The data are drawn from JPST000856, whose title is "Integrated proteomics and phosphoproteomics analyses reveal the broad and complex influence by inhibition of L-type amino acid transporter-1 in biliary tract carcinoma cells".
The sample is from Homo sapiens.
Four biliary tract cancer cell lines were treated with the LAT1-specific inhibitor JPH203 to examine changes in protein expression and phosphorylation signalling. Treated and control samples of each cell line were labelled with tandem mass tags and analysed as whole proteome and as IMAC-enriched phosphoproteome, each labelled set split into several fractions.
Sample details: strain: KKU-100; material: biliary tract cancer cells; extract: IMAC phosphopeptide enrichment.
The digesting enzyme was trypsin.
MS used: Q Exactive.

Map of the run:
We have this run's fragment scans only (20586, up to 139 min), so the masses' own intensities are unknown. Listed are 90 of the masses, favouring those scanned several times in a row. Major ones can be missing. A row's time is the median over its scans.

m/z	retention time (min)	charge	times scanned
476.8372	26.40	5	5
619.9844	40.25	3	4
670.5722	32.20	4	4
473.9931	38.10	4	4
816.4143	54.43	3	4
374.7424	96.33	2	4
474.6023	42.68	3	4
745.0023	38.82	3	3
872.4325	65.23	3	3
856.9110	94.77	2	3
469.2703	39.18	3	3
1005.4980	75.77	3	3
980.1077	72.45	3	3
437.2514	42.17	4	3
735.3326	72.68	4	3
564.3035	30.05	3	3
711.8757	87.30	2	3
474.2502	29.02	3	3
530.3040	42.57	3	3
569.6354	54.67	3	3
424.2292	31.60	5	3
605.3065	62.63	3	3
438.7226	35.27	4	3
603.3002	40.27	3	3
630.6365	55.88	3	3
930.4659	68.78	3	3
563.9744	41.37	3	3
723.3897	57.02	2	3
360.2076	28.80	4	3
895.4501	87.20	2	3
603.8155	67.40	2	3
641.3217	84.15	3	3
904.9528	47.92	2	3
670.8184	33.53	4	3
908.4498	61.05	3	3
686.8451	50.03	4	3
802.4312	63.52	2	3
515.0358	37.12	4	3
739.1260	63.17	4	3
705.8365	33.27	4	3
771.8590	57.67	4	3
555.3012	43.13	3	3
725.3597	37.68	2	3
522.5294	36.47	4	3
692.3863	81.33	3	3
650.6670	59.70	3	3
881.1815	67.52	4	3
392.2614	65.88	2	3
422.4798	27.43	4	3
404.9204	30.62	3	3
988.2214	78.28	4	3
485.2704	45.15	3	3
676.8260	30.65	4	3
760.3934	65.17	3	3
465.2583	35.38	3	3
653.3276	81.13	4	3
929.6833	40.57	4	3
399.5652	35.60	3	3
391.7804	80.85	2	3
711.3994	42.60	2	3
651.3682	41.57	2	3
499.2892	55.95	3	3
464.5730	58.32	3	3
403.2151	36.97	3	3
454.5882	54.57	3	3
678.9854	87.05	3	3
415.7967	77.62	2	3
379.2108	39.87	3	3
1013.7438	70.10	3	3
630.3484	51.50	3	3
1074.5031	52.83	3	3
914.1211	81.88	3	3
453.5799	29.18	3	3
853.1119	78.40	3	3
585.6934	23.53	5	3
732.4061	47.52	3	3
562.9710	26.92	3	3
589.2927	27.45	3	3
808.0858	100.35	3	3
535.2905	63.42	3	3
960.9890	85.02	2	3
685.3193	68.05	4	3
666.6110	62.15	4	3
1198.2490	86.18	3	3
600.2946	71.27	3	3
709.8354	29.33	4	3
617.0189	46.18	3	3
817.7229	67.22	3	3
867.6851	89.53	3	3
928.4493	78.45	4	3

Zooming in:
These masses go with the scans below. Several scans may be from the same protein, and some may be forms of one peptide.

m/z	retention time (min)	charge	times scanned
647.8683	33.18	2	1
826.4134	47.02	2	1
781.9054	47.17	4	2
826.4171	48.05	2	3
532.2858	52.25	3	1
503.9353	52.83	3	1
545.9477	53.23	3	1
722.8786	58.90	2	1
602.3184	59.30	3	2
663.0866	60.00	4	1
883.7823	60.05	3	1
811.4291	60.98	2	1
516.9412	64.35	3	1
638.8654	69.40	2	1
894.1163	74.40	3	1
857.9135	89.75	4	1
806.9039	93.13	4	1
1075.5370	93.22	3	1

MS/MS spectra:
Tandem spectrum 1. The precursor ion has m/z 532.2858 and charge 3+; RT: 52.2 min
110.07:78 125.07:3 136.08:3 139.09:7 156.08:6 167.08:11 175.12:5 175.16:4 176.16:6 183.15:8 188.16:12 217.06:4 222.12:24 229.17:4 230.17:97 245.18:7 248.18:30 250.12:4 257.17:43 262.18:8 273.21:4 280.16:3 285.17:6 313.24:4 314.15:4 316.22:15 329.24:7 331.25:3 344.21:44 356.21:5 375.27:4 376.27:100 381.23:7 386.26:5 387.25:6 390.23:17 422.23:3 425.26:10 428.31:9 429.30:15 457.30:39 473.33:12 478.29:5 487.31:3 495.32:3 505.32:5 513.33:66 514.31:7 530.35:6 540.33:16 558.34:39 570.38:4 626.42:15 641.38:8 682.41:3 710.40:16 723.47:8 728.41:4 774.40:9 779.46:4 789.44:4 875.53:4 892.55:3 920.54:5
Assignment: [+229.1629]-NLTM[+15.9949]S[+79.9663]PLHK[+229.1629]
Confidence: 98%
Other contenders: none in contention
Protein: Histone-lysine N-methyltransferase 2D (KMT2D, O14686)
Fragment annotation: 376.27 y1; 513.33 y2; 257.17 y2²⁺; 626.42 y3; 723.47 y4; 344.21 b1; 457.30 b2; 558.34 b3; 495.32 y2-H2O; 540.33 b3-H2O; 641.38 b4-CH4SO; 774.40 b5-H3PO4; 316.22 a1; 429.30 a2; 530.35 a3; 110.07 H immonium; 230.17 cleaved tag

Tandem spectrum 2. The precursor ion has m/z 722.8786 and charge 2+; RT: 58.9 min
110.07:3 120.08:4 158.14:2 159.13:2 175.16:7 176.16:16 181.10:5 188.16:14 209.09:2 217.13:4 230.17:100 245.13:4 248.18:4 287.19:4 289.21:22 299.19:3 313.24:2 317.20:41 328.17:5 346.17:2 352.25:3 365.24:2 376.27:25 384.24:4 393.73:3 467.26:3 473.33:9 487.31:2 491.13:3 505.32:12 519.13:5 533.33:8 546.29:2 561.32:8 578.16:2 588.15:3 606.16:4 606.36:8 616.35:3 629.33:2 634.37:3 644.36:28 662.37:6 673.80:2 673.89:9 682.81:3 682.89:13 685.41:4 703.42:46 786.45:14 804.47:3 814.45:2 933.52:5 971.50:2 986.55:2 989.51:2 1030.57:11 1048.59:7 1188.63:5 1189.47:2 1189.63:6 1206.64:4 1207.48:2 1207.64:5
Assignment: [+229.1629]-SPFT[+79.9663]PTEK[+229.1629]
Confidence: 99%
Other contenders: none in contention
Protein: Zinc finger protein 40 (HIVEP1, P15822)
Fragment annotation: 376.27 y1; 505.32 y2; 606.36 y3; 703.42 y4; 317.20 b1; 561.32 b3; 487.31 y2-H2O; 685.41 y4-H2O; 786.45 y5-H3PO4; 393.73 y5-H3PO4²⁺; 933.52 y6-H3PO4; 467.26 y6-H3PO4²⁺; 1030.57 y7-H3PO4; 644.36 b4-H3PO4; 971.50 b7-H3PO4; 289.21 a1; 533.33 a3; 673.89 prec-H3PO4²⁺; 217.13 internal PF-CO; 245.13 internal PF; 120.08 F immonium; 230.17 cleaved tag

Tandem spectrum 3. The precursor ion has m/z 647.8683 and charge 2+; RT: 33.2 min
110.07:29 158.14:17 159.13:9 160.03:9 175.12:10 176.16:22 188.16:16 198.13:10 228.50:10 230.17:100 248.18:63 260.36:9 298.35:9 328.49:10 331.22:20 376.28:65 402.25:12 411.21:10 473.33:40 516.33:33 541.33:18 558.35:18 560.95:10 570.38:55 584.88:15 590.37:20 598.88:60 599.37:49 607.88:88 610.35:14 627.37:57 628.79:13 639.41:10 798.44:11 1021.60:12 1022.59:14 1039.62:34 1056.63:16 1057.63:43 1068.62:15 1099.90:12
Assignment: [+229.1629]-TARS[+79.9663]PPK[+229.1629]
Confidence: 99%
Other contenders: none in contention
Protein: Zinc finger protein 40 (HIVEP1, P15822)
Fragment annotation: 376.28 y1; 473.33 y2; 570.38 y3; 331.22 b1; 402.25 b2; 558.35 b3; 639.41 y4-H3PO4; 541.33 b3-NH3; 627.37 b4-H3PO4; 598.88 prec-H3PO4²⁺; 230.17 cleaved tag

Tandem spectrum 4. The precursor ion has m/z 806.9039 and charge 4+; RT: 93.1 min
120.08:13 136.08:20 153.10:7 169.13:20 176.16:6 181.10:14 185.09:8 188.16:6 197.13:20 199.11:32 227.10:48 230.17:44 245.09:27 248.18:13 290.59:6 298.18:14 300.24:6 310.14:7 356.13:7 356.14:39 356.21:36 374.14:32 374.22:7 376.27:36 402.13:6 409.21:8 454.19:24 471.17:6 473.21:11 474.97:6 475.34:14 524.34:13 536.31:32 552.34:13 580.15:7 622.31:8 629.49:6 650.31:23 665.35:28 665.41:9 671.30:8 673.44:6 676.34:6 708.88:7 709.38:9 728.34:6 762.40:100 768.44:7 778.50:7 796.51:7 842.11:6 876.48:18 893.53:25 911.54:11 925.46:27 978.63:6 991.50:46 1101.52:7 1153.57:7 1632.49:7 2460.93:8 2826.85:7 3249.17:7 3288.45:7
Assignment: [+229.1629]-GS[+79.9663]PVLLDPEELAPVTPM[+15.9949]EVYPEC[+57.0215]K[+229.1629]
Confidence: 90%
Other contenders: none in contention
Protein: Histone-lysine N-methyltransferase 2D (KMT2D, O14686)
Fragment annotation: 376.27 y1; 536.31 y2; 665.35 y3; 762.40 y4; 925.46 y5; 1153.57 y7; 454.19 b2; 650.31 b4; 876.48 b6; 991.50 b7; 356.21 b2-H3PO4; 552.34 b4-H3PO4; 778.50 b6-H3PO4; 893.53 b7-H3PO4; 622.31 a4; 169.13 internal PV-CO; 181.10 internal TP-H2O; 197.13 internal PV; 199.11 internal TP; 227.10 internal PE; 245.09 internal PM[+15.9949]; 298.18 internal PVT; 356.13 internal PM[+15.9949]E-H2O; 356.14 internal PEE; 374.14 internal PM[+15.9949]E; 471.17 internal DPEE; 473.21 internal PM[+15.9949]EV; 671.30 internal PVTPM[+15.9949]E; 136.08 Y immonium; 230.17 cleaved tag

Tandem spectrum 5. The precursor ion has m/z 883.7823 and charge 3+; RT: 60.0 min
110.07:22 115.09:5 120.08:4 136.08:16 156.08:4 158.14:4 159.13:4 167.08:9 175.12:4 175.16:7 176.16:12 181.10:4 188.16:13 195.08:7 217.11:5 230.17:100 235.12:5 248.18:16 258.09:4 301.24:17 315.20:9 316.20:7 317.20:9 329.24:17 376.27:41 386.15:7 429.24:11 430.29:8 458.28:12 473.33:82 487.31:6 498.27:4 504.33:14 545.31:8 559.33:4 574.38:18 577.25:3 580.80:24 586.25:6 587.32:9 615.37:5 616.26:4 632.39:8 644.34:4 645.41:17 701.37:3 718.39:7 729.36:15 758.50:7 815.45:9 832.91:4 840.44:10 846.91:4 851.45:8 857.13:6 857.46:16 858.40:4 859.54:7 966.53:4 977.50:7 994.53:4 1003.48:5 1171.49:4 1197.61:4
Assignment: [+229.1629]-VEEGGRHPS[+79.9663]PC[+57.0215]QFTIATPK[+229.1629]
Confidence: 99%
Other contenders: none in contention
Protein: Histone-lysine N-methyltransferase 2D (KMT2D, O14686)
Fragment annotation: 376.27 y1; 473.33 y2; 574.38 y3; 645.41 y4; 758.50 y5; 859.54 y6; 329.24 b1; 458.28 b2; 587.32 b3; 644.34 b4; 701.37 b5; 857.46 b6; 429.24 b6²⁺; 994.53 b7; 840.44 b6-NH3; 977.50 b7-NH3; 580.80 b9-H3PO4²⁺; 846.91 b13-H3PO4²⁺; 301.24 a1; 430.29 a2; 559.33 a3; 966.53 a7; 235.12 internal HP; 258.09 internal PC[+57.0215]; 386.15 internal PC[+57.0215]Q; 110.07 H immonium; 120.08 F immonium; 230.17 cleaved tag

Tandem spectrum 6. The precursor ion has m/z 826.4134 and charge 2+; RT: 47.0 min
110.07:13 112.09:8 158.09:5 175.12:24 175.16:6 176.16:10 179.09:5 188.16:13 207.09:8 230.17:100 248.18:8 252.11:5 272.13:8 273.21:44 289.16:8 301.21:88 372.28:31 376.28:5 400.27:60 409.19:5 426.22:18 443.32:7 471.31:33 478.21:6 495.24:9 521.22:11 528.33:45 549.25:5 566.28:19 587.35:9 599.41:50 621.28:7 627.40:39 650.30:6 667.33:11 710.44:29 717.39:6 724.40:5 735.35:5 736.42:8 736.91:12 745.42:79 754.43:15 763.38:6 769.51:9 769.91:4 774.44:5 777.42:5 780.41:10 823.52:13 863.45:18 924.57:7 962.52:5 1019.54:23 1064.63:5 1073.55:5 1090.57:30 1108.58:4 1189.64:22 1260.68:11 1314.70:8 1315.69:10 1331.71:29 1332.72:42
Assignment: [+229.1629]-AVAGVM[+15.9949]ITAS[+79.9663]HNR
Confidence: 98%
Other contenders: none in contention
Protein: Glucose 1,6-bisphosphate synthase (PGM2L1, Q6PCE3)
Fragment annotation: 175.12 y1; 289.16 y2; 426.22 y3; 301.21 b1; 400.27 b2; 471.31 b3; 528.33 b4; 627.40 b5; 774.44 b6; 158.09 y1-NH3; 272.13 y2-NH3; 409.19 y3-NH3; 495.24 y4-H3PO4; 566.28 y5-H3PO4; 667.33 y6-H3PO4; 780.41 y7-H3PO4; 710.44 b6-CH4SO; 823.52 b7-CH4SO; 924.57 b8-CH4SO; 273.21 a1; 372.28 a2; 443.32 a3; 599.41 a5; 777.42 prec-H3PO4²⁺; 252.11 internal HN; 110.07 H immonium; 112.09 R-NH3 immonium; 230.17 cleaved tag

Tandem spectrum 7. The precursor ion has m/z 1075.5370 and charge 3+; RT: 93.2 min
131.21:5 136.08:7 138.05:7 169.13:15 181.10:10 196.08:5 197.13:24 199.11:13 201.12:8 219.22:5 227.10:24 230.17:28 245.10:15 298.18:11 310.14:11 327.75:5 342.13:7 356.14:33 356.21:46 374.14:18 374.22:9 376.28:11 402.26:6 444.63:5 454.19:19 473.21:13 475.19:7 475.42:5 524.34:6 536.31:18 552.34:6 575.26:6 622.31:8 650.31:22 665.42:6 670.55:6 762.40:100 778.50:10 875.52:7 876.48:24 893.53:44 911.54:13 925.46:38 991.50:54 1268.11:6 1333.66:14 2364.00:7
The same neutral mass as scan 4, in a different charge state and at about the same time. Shared peaks include that scan's b2, b4, b6, b7, y1, y2, y4 and y5.
Assignment: [+229.1629]-GS[+79.9663]PVLLDPEELAPVTPM[+15.9949]EVYPEC[+57.0215]K[+229.1629]
Confidence: 90%
Other contenders: none in contention
Protein: Histone-lysine N-methyltransferase 2D (KMT2D, O14686)
Fragment annotation: 376.28 y1; 536.31 y2; 762.40 y4; 925.46 y5; 454.19 b2; 650.31 b4; 876.48 b6; 991.50 b7; 1333.66 y9-CH4SO; 356.21 b2-H3PO4; 552.34 b4-H3PO4; 665.42 b5-H3PO4; 778.50 b6-H3PO4; 893.53 b7-H3PO4; 622.31 a4; 169.13 internal PV-CO; 181.10 internal TP-H2O; 197.13 internal PV; 199.11 internal TP; 201.12 internal VT; 227.10 internal PE; 245.10 internal PM[+15.9949]; 298.18 internal PVT; 342.13 internal DPE; 356.14 internal PEE; 374.14 internal PM[+15.9949]E; 473.21 internal PM[+15.9949]EV; 475.19 internal TPM[+15.9949]E; 136.08 Y immonium; 230.17 cleaved tag

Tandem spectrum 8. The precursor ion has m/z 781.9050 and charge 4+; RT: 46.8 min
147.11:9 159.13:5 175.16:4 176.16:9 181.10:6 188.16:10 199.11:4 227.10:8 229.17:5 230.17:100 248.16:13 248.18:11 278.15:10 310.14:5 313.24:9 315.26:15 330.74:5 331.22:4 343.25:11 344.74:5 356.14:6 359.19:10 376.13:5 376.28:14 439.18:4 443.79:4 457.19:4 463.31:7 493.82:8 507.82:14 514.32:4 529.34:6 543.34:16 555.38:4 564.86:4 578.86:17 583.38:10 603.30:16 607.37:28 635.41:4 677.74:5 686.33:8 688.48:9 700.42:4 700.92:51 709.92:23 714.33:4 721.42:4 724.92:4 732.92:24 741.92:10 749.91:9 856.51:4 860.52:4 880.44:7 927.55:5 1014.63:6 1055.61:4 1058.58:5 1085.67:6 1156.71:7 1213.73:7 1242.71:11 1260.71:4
Assignment: no confident match

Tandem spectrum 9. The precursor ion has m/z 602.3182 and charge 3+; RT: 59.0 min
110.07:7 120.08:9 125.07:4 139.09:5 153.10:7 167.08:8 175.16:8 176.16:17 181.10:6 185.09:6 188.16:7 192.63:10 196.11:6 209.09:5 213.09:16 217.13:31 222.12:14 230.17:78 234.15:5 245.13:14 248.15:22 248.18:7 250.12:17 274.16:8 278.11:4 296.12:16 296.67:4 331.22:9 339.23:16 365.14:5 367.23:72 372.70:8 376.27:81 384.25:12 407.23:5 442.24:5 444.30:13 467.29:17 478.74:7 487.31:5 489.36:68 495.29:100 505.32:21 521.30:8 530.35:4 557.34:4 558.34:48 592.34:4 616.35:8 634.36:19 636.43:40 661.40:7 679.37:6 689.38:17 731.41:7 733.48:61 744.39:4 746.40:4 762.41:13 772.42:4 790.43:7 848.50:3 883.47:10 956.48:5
Assignment: [+229.1629]-HQPST[+79.9663]PDPFLK[+229.1629]
Confidence: 95%
Other contenders: none in contention
Protein: Histone-lysine N-methyltransferase 2D (KMT2D, O14686)
Fragment annotation: 376.27 y1; 489.36 y2; 636.43 y3; 733.48 y4; 848.50 y5; 367.23 b1; 495.29 b2; 248.15 b2²⁺; 592.34 b3; 296.67 b3²⁺; 679.37 b4; 762.41 b5-H3PO4; 339.23 a1; 467.29 a2; 167.08 internal PS-H2O; 185.09 internal PS; 213.09 internal PD; 217.13 internal PF-CO; 245.13 internal PF; 110.07 H immonium; 120.08 F immonium; 230.17 cleaved tag

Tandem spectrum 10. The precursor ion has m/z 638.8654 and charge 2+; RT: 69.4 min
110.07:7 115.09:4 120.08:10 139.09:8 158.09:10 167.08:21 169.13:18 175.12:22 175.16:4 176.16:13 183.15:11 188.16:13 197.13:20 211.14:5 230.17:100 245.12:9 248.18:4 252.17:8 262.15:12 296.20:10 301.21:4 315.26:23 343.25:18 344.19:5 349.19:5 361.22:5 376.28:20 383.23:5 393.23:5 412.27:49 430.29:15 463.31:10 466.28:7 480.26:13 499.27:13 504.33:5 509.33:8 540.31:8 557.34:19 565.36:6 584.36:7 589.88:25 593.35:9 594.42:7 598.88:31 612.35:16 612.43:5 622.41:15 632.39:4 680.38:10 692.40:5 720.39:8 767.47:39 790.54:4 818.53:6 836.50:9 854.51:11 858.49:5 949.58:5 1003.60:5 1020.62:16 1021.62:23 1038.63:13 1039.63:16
Assignment: [+229.1629]-LS[+79.9663]PLPVVSR
Confidence: 99%
Other contenders: none in contention
Protein: Histone-lysine N-methyltransferase 2D (KMT2D, O14686)
Fragment annotation: 175.12 y1; 262.15 y2; 361.22 y3; 557.34 y5; 767.47 y7; 343.25 b1; 720.39 b4; 158.09 y1-NH3; 245.12 y2-NH3; 344.19 y3-NH3; 540.31 y5-NH3; 836.50 y8-H3PO4; 412.27 b2-H3PO4; 509.33 b3-H3PO4; 622.41 b4-H3PO4; 818.53 b6-H3PO4; 315.26 a1; 692.40 a4; 589.88 prec-H3PO4²⁺; 296.20 internal PVV; 383.23 internal PVVS; 230.17 cleaved tag

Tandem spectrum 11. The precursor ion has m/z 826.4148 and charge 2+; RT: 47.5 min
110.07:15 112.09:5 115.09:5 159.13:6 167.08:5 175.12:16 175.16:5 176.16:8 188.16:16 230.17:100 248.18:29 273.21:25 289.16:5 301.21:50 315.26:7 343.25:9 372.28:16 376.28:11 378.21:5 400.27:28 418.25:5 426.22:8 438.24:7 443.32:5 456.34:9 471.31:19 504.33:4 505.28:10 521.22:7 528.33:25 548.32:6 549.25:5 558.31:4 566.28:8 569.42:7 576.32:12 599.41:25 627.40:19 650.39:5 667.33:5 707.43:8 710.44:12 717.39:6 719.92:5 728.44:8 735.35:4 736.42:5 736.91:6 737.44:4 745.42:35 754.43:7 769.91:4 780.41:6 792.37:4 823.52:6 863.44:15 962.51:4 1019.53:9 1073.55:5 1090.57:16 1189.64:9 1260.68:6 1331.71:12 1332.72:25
Same precursor as scan 6. The peaks in common include scan 6's b1, b2, b3, b4, b5, y1, y2 and y3.
Assignment: [+229.1629]-AVAGVM[+15.9949]ITAS[+79.9663]HNR
Confidence: 85%
Other contenders: [+229.1629]-AVAGVM[+15.9949]IT[+79.9663]ASHNR (10%)
Protein: Glucose 1,6-bisphosphate synthase (PGM2L1, Q6PCE3)
Fragment annotation, assuming the first: 175.12 y1; 289.16 y2; 426.22 y3; 301.21 b1; 400.27 b2; 471.31 b3; 528.33 b4; 627.40 b5; 566.28 y5-H3PO4; 667.33 y6-H3PO4; 780.41 y7-H3PO4; 710.44 b6-CH4SO; 823.52 b7-CH4SO; 273.21 a1; 372.28 a2; 443.32 a3; 599.41 a5; 110.07 H immonium; 112.09 R-NH3 immonium; 230.17 cleaved tag

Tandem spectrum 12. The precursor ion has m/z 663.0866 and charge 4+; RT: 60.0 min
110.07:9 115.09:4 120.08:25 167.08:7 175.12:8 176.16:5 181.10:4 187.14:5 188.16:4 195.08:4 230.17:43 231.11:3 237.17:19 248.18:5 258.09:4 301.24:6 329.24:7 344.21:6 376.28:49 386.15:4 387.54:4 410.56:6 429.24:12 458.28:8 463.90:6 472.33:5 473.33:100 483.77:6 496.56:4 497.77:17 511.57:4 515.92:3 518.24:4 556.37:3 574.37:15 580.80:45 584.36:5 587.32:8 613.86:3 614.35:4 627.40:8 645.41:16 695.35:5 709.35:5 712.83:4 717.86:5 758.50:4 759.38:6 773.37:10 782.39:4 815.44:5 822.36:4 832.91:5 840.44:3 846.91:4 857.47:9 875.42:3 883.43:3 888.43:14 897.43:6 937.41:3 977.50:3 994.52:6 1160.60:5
Same neutral mass as scan 5, at another charge and at about the same time. The peaks in common include that scan's b6, b6²⁺, b7, y1, y2, y3, y4 and y5.
Assignment: [+229.1629]-VEEGGRHPS[+79.9663]PC[+57.0215]QFTIATPK[+229.1629]
Confidence: 99%
Other contenders: none in contention
Protein: Histone-lysine N-methyltransferase 2D (KMT2D, O14686)
Fragment annotation: 376.28 y1; 473.33 y2; 237.17 y2²⁺; 574.37 y3; 645.41 y4; 758.50 y5; 329.24 b1; 458.28 b2; 587.32 b3; 857.47 b6; 429.24 b6²⁺; 994.52 b7; 497.77 b7²⁺; 822.36 b12²⁺; 556.37 y3-H2O; 627.40 y4-H2O; 888.43 y13-NH3²⁺; 840.44 b6-NH3; 977.50 b7-NH3; 1160.60 b9-H3PO4; 580.80 b9-H3PO4²⁺; 709.35 b11-H3PO4²⁺; 773.37 b12-H3PO4²⁺; 846.91 b13-H3PO4²⁺; 897.43 b14-H3PO4²⁺; 937.41 b14-H2O²⁺; 301.24 a1; 258.09 internal PC[+57.0215]; 386.15 internal PC[+57.0215]Q; 110.07 H immonium; 120.08 F immonium; 230.17 cleaved tag

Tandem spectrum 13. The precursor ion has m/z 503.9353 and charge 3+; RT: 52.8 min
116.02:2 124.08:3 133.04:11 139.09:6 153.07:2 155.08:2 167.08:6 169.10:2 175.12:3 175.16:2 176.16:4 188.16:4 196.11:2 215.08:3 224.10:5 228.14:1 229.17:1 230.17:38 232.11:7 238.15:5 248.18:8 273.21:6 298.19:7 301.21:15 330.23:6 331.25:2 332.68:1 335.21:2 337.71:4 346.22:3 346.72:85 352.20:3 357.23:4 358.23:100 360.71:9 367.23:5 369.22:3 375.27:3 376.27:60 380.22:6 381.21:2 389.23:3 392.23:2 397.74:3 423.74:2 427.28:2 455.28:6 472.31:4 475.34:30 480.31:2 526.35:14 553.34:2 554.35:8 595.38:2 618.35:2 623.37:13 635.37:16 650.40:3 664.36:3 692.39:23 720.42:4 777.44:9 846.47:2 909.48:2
Assignment: [+229.1629]-AGPVS[+79.9663]PGC[+57.0215]VK[+229.1629]
Confidence: 99%
Other contenders: none in contention
Protein: Protein mono-ADP-ribosyltransferase PARP10 (PARP10, Q53GL7)
Fragment annotation: 376.27 y1; 475.34 y2; 635.37 y3; 692.39 y4; 301.21 b1; 358.23 b2; 455.28 b3; 554.35 b4; 618.35 y3-NH3; 623.37 b5-H3PO4; 720.42 b6-H3PO4; 777.44 b7-H3PO4; 273.21 a1; 330.23 a2; 427.28 a3; 526.35 a4; 155.08 internal GP; 133.04 C(cam) immonium; 230.17 cleaved tag

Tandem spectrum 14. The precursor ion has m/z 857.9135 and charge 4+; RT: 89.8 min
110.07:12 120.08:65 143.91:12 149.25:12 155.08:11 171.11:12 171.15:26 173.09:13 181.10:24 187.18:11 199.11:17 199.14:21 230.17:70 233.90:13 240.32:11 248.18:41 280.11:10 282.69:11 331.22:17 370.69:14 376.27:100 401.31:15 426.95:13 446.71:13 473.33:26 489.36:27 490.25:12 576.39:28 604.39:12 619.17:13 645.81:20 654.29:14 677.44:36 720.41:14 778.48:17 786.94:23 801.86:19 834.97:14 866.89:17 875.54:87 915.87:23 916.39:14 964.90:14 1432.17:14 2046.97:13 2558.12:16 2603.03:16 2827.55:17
Assignment: [+229.1629]-TLFEDRDS[+79.9663]DS[+79.9663]QDEVVVESLPTTSIK[+229.1629]
Confidence: 65%
Other contenders: [+229.1629]-TLFEDRDS[+79.9663]DSQDEVVVES[+79.9663]LPTTSIK[+229.1629] (20%)
Protein: Ankyrin repeat domain-containing protein 26 (ANKRD26, Q9UPS8)
Fragment annotation, assuming the first: 376.27 y1; 489.36 y2; 576.39 y3; 677.44 y4; 778.48 y5; 875.54 y6; 331.22 b1; 720.41 b4; 645.81 b9-H3PO4²⁺; 964.90 b14-H3PO4²⁺; 120.08 F immonium; 230.17 cleaved tag

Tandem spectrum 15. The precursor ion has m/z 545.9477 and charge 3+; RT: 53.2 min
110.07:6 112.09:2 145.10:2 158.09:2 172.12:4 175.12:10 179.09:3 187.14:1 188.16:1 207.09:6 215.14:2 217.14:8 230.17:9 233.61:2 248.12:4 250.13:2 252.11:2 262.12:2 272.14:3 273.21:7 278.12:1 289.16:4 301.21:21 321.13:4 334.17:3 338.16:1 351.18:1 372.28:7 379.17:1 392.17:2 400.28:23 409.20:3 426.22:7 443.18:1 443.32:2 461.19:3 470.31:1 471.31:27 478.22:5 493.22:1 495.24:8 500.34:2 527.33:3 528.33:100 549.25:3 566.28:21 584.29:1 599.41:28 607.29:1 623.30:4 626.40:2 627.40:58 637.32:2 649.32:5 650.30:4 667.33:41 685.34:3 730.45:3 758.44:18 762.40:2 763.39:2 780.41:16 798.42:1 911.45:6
Relative to scan 6, this peptide measures about 15.99 Da lighter. Recurring here: that scan's b1, b2, b3, b4, b5, y1, y2 and y3. Shifted by that mass: that scan's b6 to 758.44.
Assignment: [+229.1629]-AVAGVMITAS[+79.9663]HNR
Confidence: 95%
Other contenders: none in contention
Protein: Glucose 1,6-bisphosphate synthase (PGM2L1, Q6PCE3)
Fragment annotation: 175.12 y1; 289.16 y2; 426.22 y3; 301.21 b1; 400.28 b2; 471.31 b3; 528.33 b4; 627.40 b5; 758.44 b6; 158.09 y1-NH3; 272.14 y2-NH3; 409.20 y3-NH3; 495.24 y4-H3PO4; 248.12 y4-H3PO4²⁺; 566.28 y5-H3PO4; 667.33 y6-H3PO4; 334.17 y6-H3PO4²⁺; 780.41 y7-H3PO4; 911.45 y8-H3PO4; 273.21 a1; 372.28 a2; 443.32 a3; 500.34 a4; 599.41 a5; 730.45 a6; 187.14 internal IT-CO; 215.14 internal IT; 252.11 internal HN; 110.07 H immonium; 112.09 R-NH3 immonium; 230.17 cleaved tag

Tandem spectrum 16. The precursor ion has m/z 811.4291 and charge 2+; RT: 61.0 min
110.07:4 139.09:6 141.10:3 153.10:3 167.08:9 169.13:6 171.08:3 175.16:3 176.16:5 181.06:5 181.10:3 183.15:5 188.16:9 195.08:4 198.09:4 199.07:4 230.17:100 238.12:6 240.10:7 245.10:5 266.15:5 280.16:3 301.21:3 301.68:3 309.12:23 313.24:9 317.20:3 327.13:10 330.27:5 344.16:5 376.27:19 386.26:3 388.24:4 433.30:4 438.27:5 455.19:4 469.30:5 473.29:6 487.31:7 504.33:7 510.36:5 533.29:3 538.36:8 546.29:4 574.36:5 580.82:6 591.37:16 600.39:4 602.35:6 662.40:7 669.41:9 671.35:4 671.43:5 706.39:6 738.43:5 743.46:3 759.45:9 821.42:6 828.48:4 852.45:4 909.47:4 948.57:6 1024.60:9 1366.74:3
Assignment: [+229.1629]-SAVLALS[+79.9663]PSQSPR
Confidence: 65%
Other contenders: none in contention
Protein: Histone-lysine N-methyltransferase 2D (KMT2D, O14686), if the peptide is right
Fragment annotation: 671.35 y6; 317.20 b1; 388.24 b2; 487.31 b3; 600.39 b4; 671.43 b5; 469.30 b3-H2O; 230.17 cleaved tag

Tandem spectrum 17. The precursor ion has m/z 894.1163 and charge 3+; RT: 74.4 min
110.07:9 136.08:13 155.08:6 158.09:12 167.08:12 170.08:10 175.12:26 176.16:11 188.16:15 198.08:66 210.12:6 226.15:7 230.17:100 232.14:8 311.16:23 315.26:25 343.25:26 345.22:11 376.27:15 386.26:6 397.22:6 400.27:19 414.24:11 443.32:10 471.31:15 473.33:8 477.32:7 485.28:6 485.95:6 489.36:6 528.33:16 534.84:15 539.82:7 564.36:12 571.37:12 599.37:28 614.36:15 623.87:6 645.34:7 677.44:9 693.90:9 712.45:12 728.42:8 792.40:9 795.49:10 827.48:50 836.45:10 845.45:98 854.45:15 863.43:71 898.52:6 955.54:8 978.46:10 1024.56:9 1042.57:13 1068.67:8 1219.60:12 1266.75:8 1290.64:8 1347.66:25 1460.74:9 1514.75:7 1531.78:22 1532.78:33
Assignment: [+229.1629]-AVQALSRIS[+79.9663]DEFWLDPS[+79.9663]K[+229.1629]
Confidence: 25%
Other contenders: none in contention
Protein: Cell cycle checkpoint control protein RAD9B (RAD9B, Q6WBX8), if the peptide is right
Fragment annotation: 376.27 y1; 400.27 b2; 528.33 b3; 599.37 b4; 712.45 b5; 1068.67 b8; 534.84 b8²⁺; 571.37 a4; 230.17 cleaved tag

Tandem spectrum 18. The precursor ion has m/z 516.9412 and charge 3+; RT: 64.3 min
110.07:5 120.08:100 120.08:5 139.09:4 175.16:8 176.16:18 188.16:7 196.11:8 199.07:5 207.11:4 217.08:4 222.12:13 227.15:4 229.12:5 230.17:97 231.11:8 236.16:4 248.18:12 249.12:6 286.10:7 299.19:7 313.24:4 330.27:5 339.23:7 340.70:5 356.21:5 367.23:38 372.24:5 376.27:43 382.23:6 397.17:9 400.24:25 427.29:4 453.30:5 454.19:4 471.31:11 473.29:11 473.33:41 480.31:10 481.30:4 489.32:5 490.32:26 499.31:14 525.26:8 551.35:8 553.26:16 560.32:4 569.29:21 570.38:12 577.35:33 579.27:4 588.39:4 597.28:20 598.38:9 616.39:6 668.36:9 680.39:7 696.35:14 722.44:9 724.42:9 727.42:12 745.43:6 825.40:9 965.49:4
Assignment: [+229.1629]-S[+79.9663]TVVEFSNK[+229.1629]
Confidence: 98%
Other contenders: none in contention
Protein: Zinc finger protein 40 (HIVEP1, P15822)
Fragment annotation: 376.27 y1; 490.32 y2; 577.35 y3; 724.42 y4; 397.17 b1; 597.28 b3; 696.35 b4; 825.40 b5; 473.29 y2-NH3; 560.32 y3-NH3; 400.24 b2-H3PO4; 499.31 b3-H3PO4; 579.27 b3-H2O; 598.38 b4-H3PO4; 727.42 b5-H3PO4; 569.29 a3; 668.36 a4; 229.12 internal VE; 120.08 F immonium; 230.17 cleaved tag

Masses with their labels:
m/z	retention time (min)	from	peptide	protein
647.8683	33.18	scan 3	[+229.1629]-TARS[+79.9663]PPK[+229.1629]	HIVEP1
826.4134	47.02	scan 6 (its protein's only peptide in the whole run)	[+229.1629]-AVAGVM[+15.9949]ITAS[+79.9663]HNR	PGM2L1 (rests on one peptide)
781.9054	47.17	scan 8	unassigned	-
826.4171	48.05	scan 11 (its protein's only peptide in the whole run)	[+229.1629]-AVAGVM[+15.9949]ITAS[+79.9663]HNR (site uncertain)	PGM2L1 (rests on one peptide)
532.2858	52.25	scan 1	[+229.1629]-NLTM[+15.9949]S[+79.9663]PLHK[+229.1629]	KMT2D
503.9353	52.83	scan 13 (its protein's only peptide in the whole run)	[+229.1629]-AGPVS[+79.9663]PGC[+57.0215]VK[+229.1629]	PARP10 (rests on one peptide)
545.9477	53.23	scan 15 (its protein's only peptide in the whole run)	[+229.1629]-AVAGVMITAS[+79.9663]HNR	PGM2L1 (rests on one peptide)
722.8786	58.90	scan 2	[+229.1629]-SPFT[+79.9663]PTEK[+229.1629]	HIVEP1
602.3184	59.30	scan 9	[+229.1629]-HQPST[+79.9663]PDPFLK[+229.1629]	KMT2D
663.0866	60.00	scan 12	[+229.1629]-VEEGGRHPS[+79.9663]PC[+57.0215]QFTIATPK[+229.1629]	KMT2D
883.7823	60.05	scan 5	[+229.1629]-VEEGGRHPS[+79.9663]PC[+57.0215]QFTIATPK[+229.1629]	KMT2D
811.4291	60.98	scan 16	[+229.1629]-SAVLALS[+79.9663]PSQSPR (uncertain)	KMT2D, if the peptide is right
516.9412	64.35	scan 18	[+229.1629]-S[+79.9663]TVVEFSNK[+229.1629]	HIVEP1
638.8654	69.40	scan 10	[+229.1629]-LS[+79.9663]PLPVVSR	KMT2D
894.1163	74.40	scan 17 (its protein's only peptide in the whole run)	[+229.1629]-AVQALSRIS[+79.9663]DEFWLDPS[+79.9663]K[+229.1629] (only a guess)	RAD9B, if the peptide is right (rests on one peptide)
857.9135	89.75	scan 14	[+229.1629]-TLFEDRDS[+79.9663]DS[+79.9663]QDEVVVESLPTTSIK[+229.1629] (site uncertain)	ANKRD26
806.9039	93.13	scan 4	[+229.1629]-GS[+79.9663]PVLLDPEELAPVTPM[+15.9949]EVYPEC[+57.0215]K[+229.1629]	KMT2D
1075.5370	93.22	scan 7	[+229.1629]-GS[+79.9663]PVLLDPEELAPVTPM[+15.9949]EVYPEC[+57.0215]K[+229.1629]	KMT2D

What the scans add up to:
- Scans 1, 4, 5, 7, 9, 10 and 12: 5 peptides of Histone-lysine N-methyltransferase 2D (KMT2D, O14686). These scans cover residues 653-661, 1150-1173, 1602-1610, 2236-2246 and 3122-3140 of its 5537 residues. Scan 16 may belong here too.
- Scans 2, 3 and 18: 3 peptides of Zinc finger protein 40 (HIVEP1, P15822). These scans cover residues 229-235, 812-819 and 2033-2041 of its 2718 residues.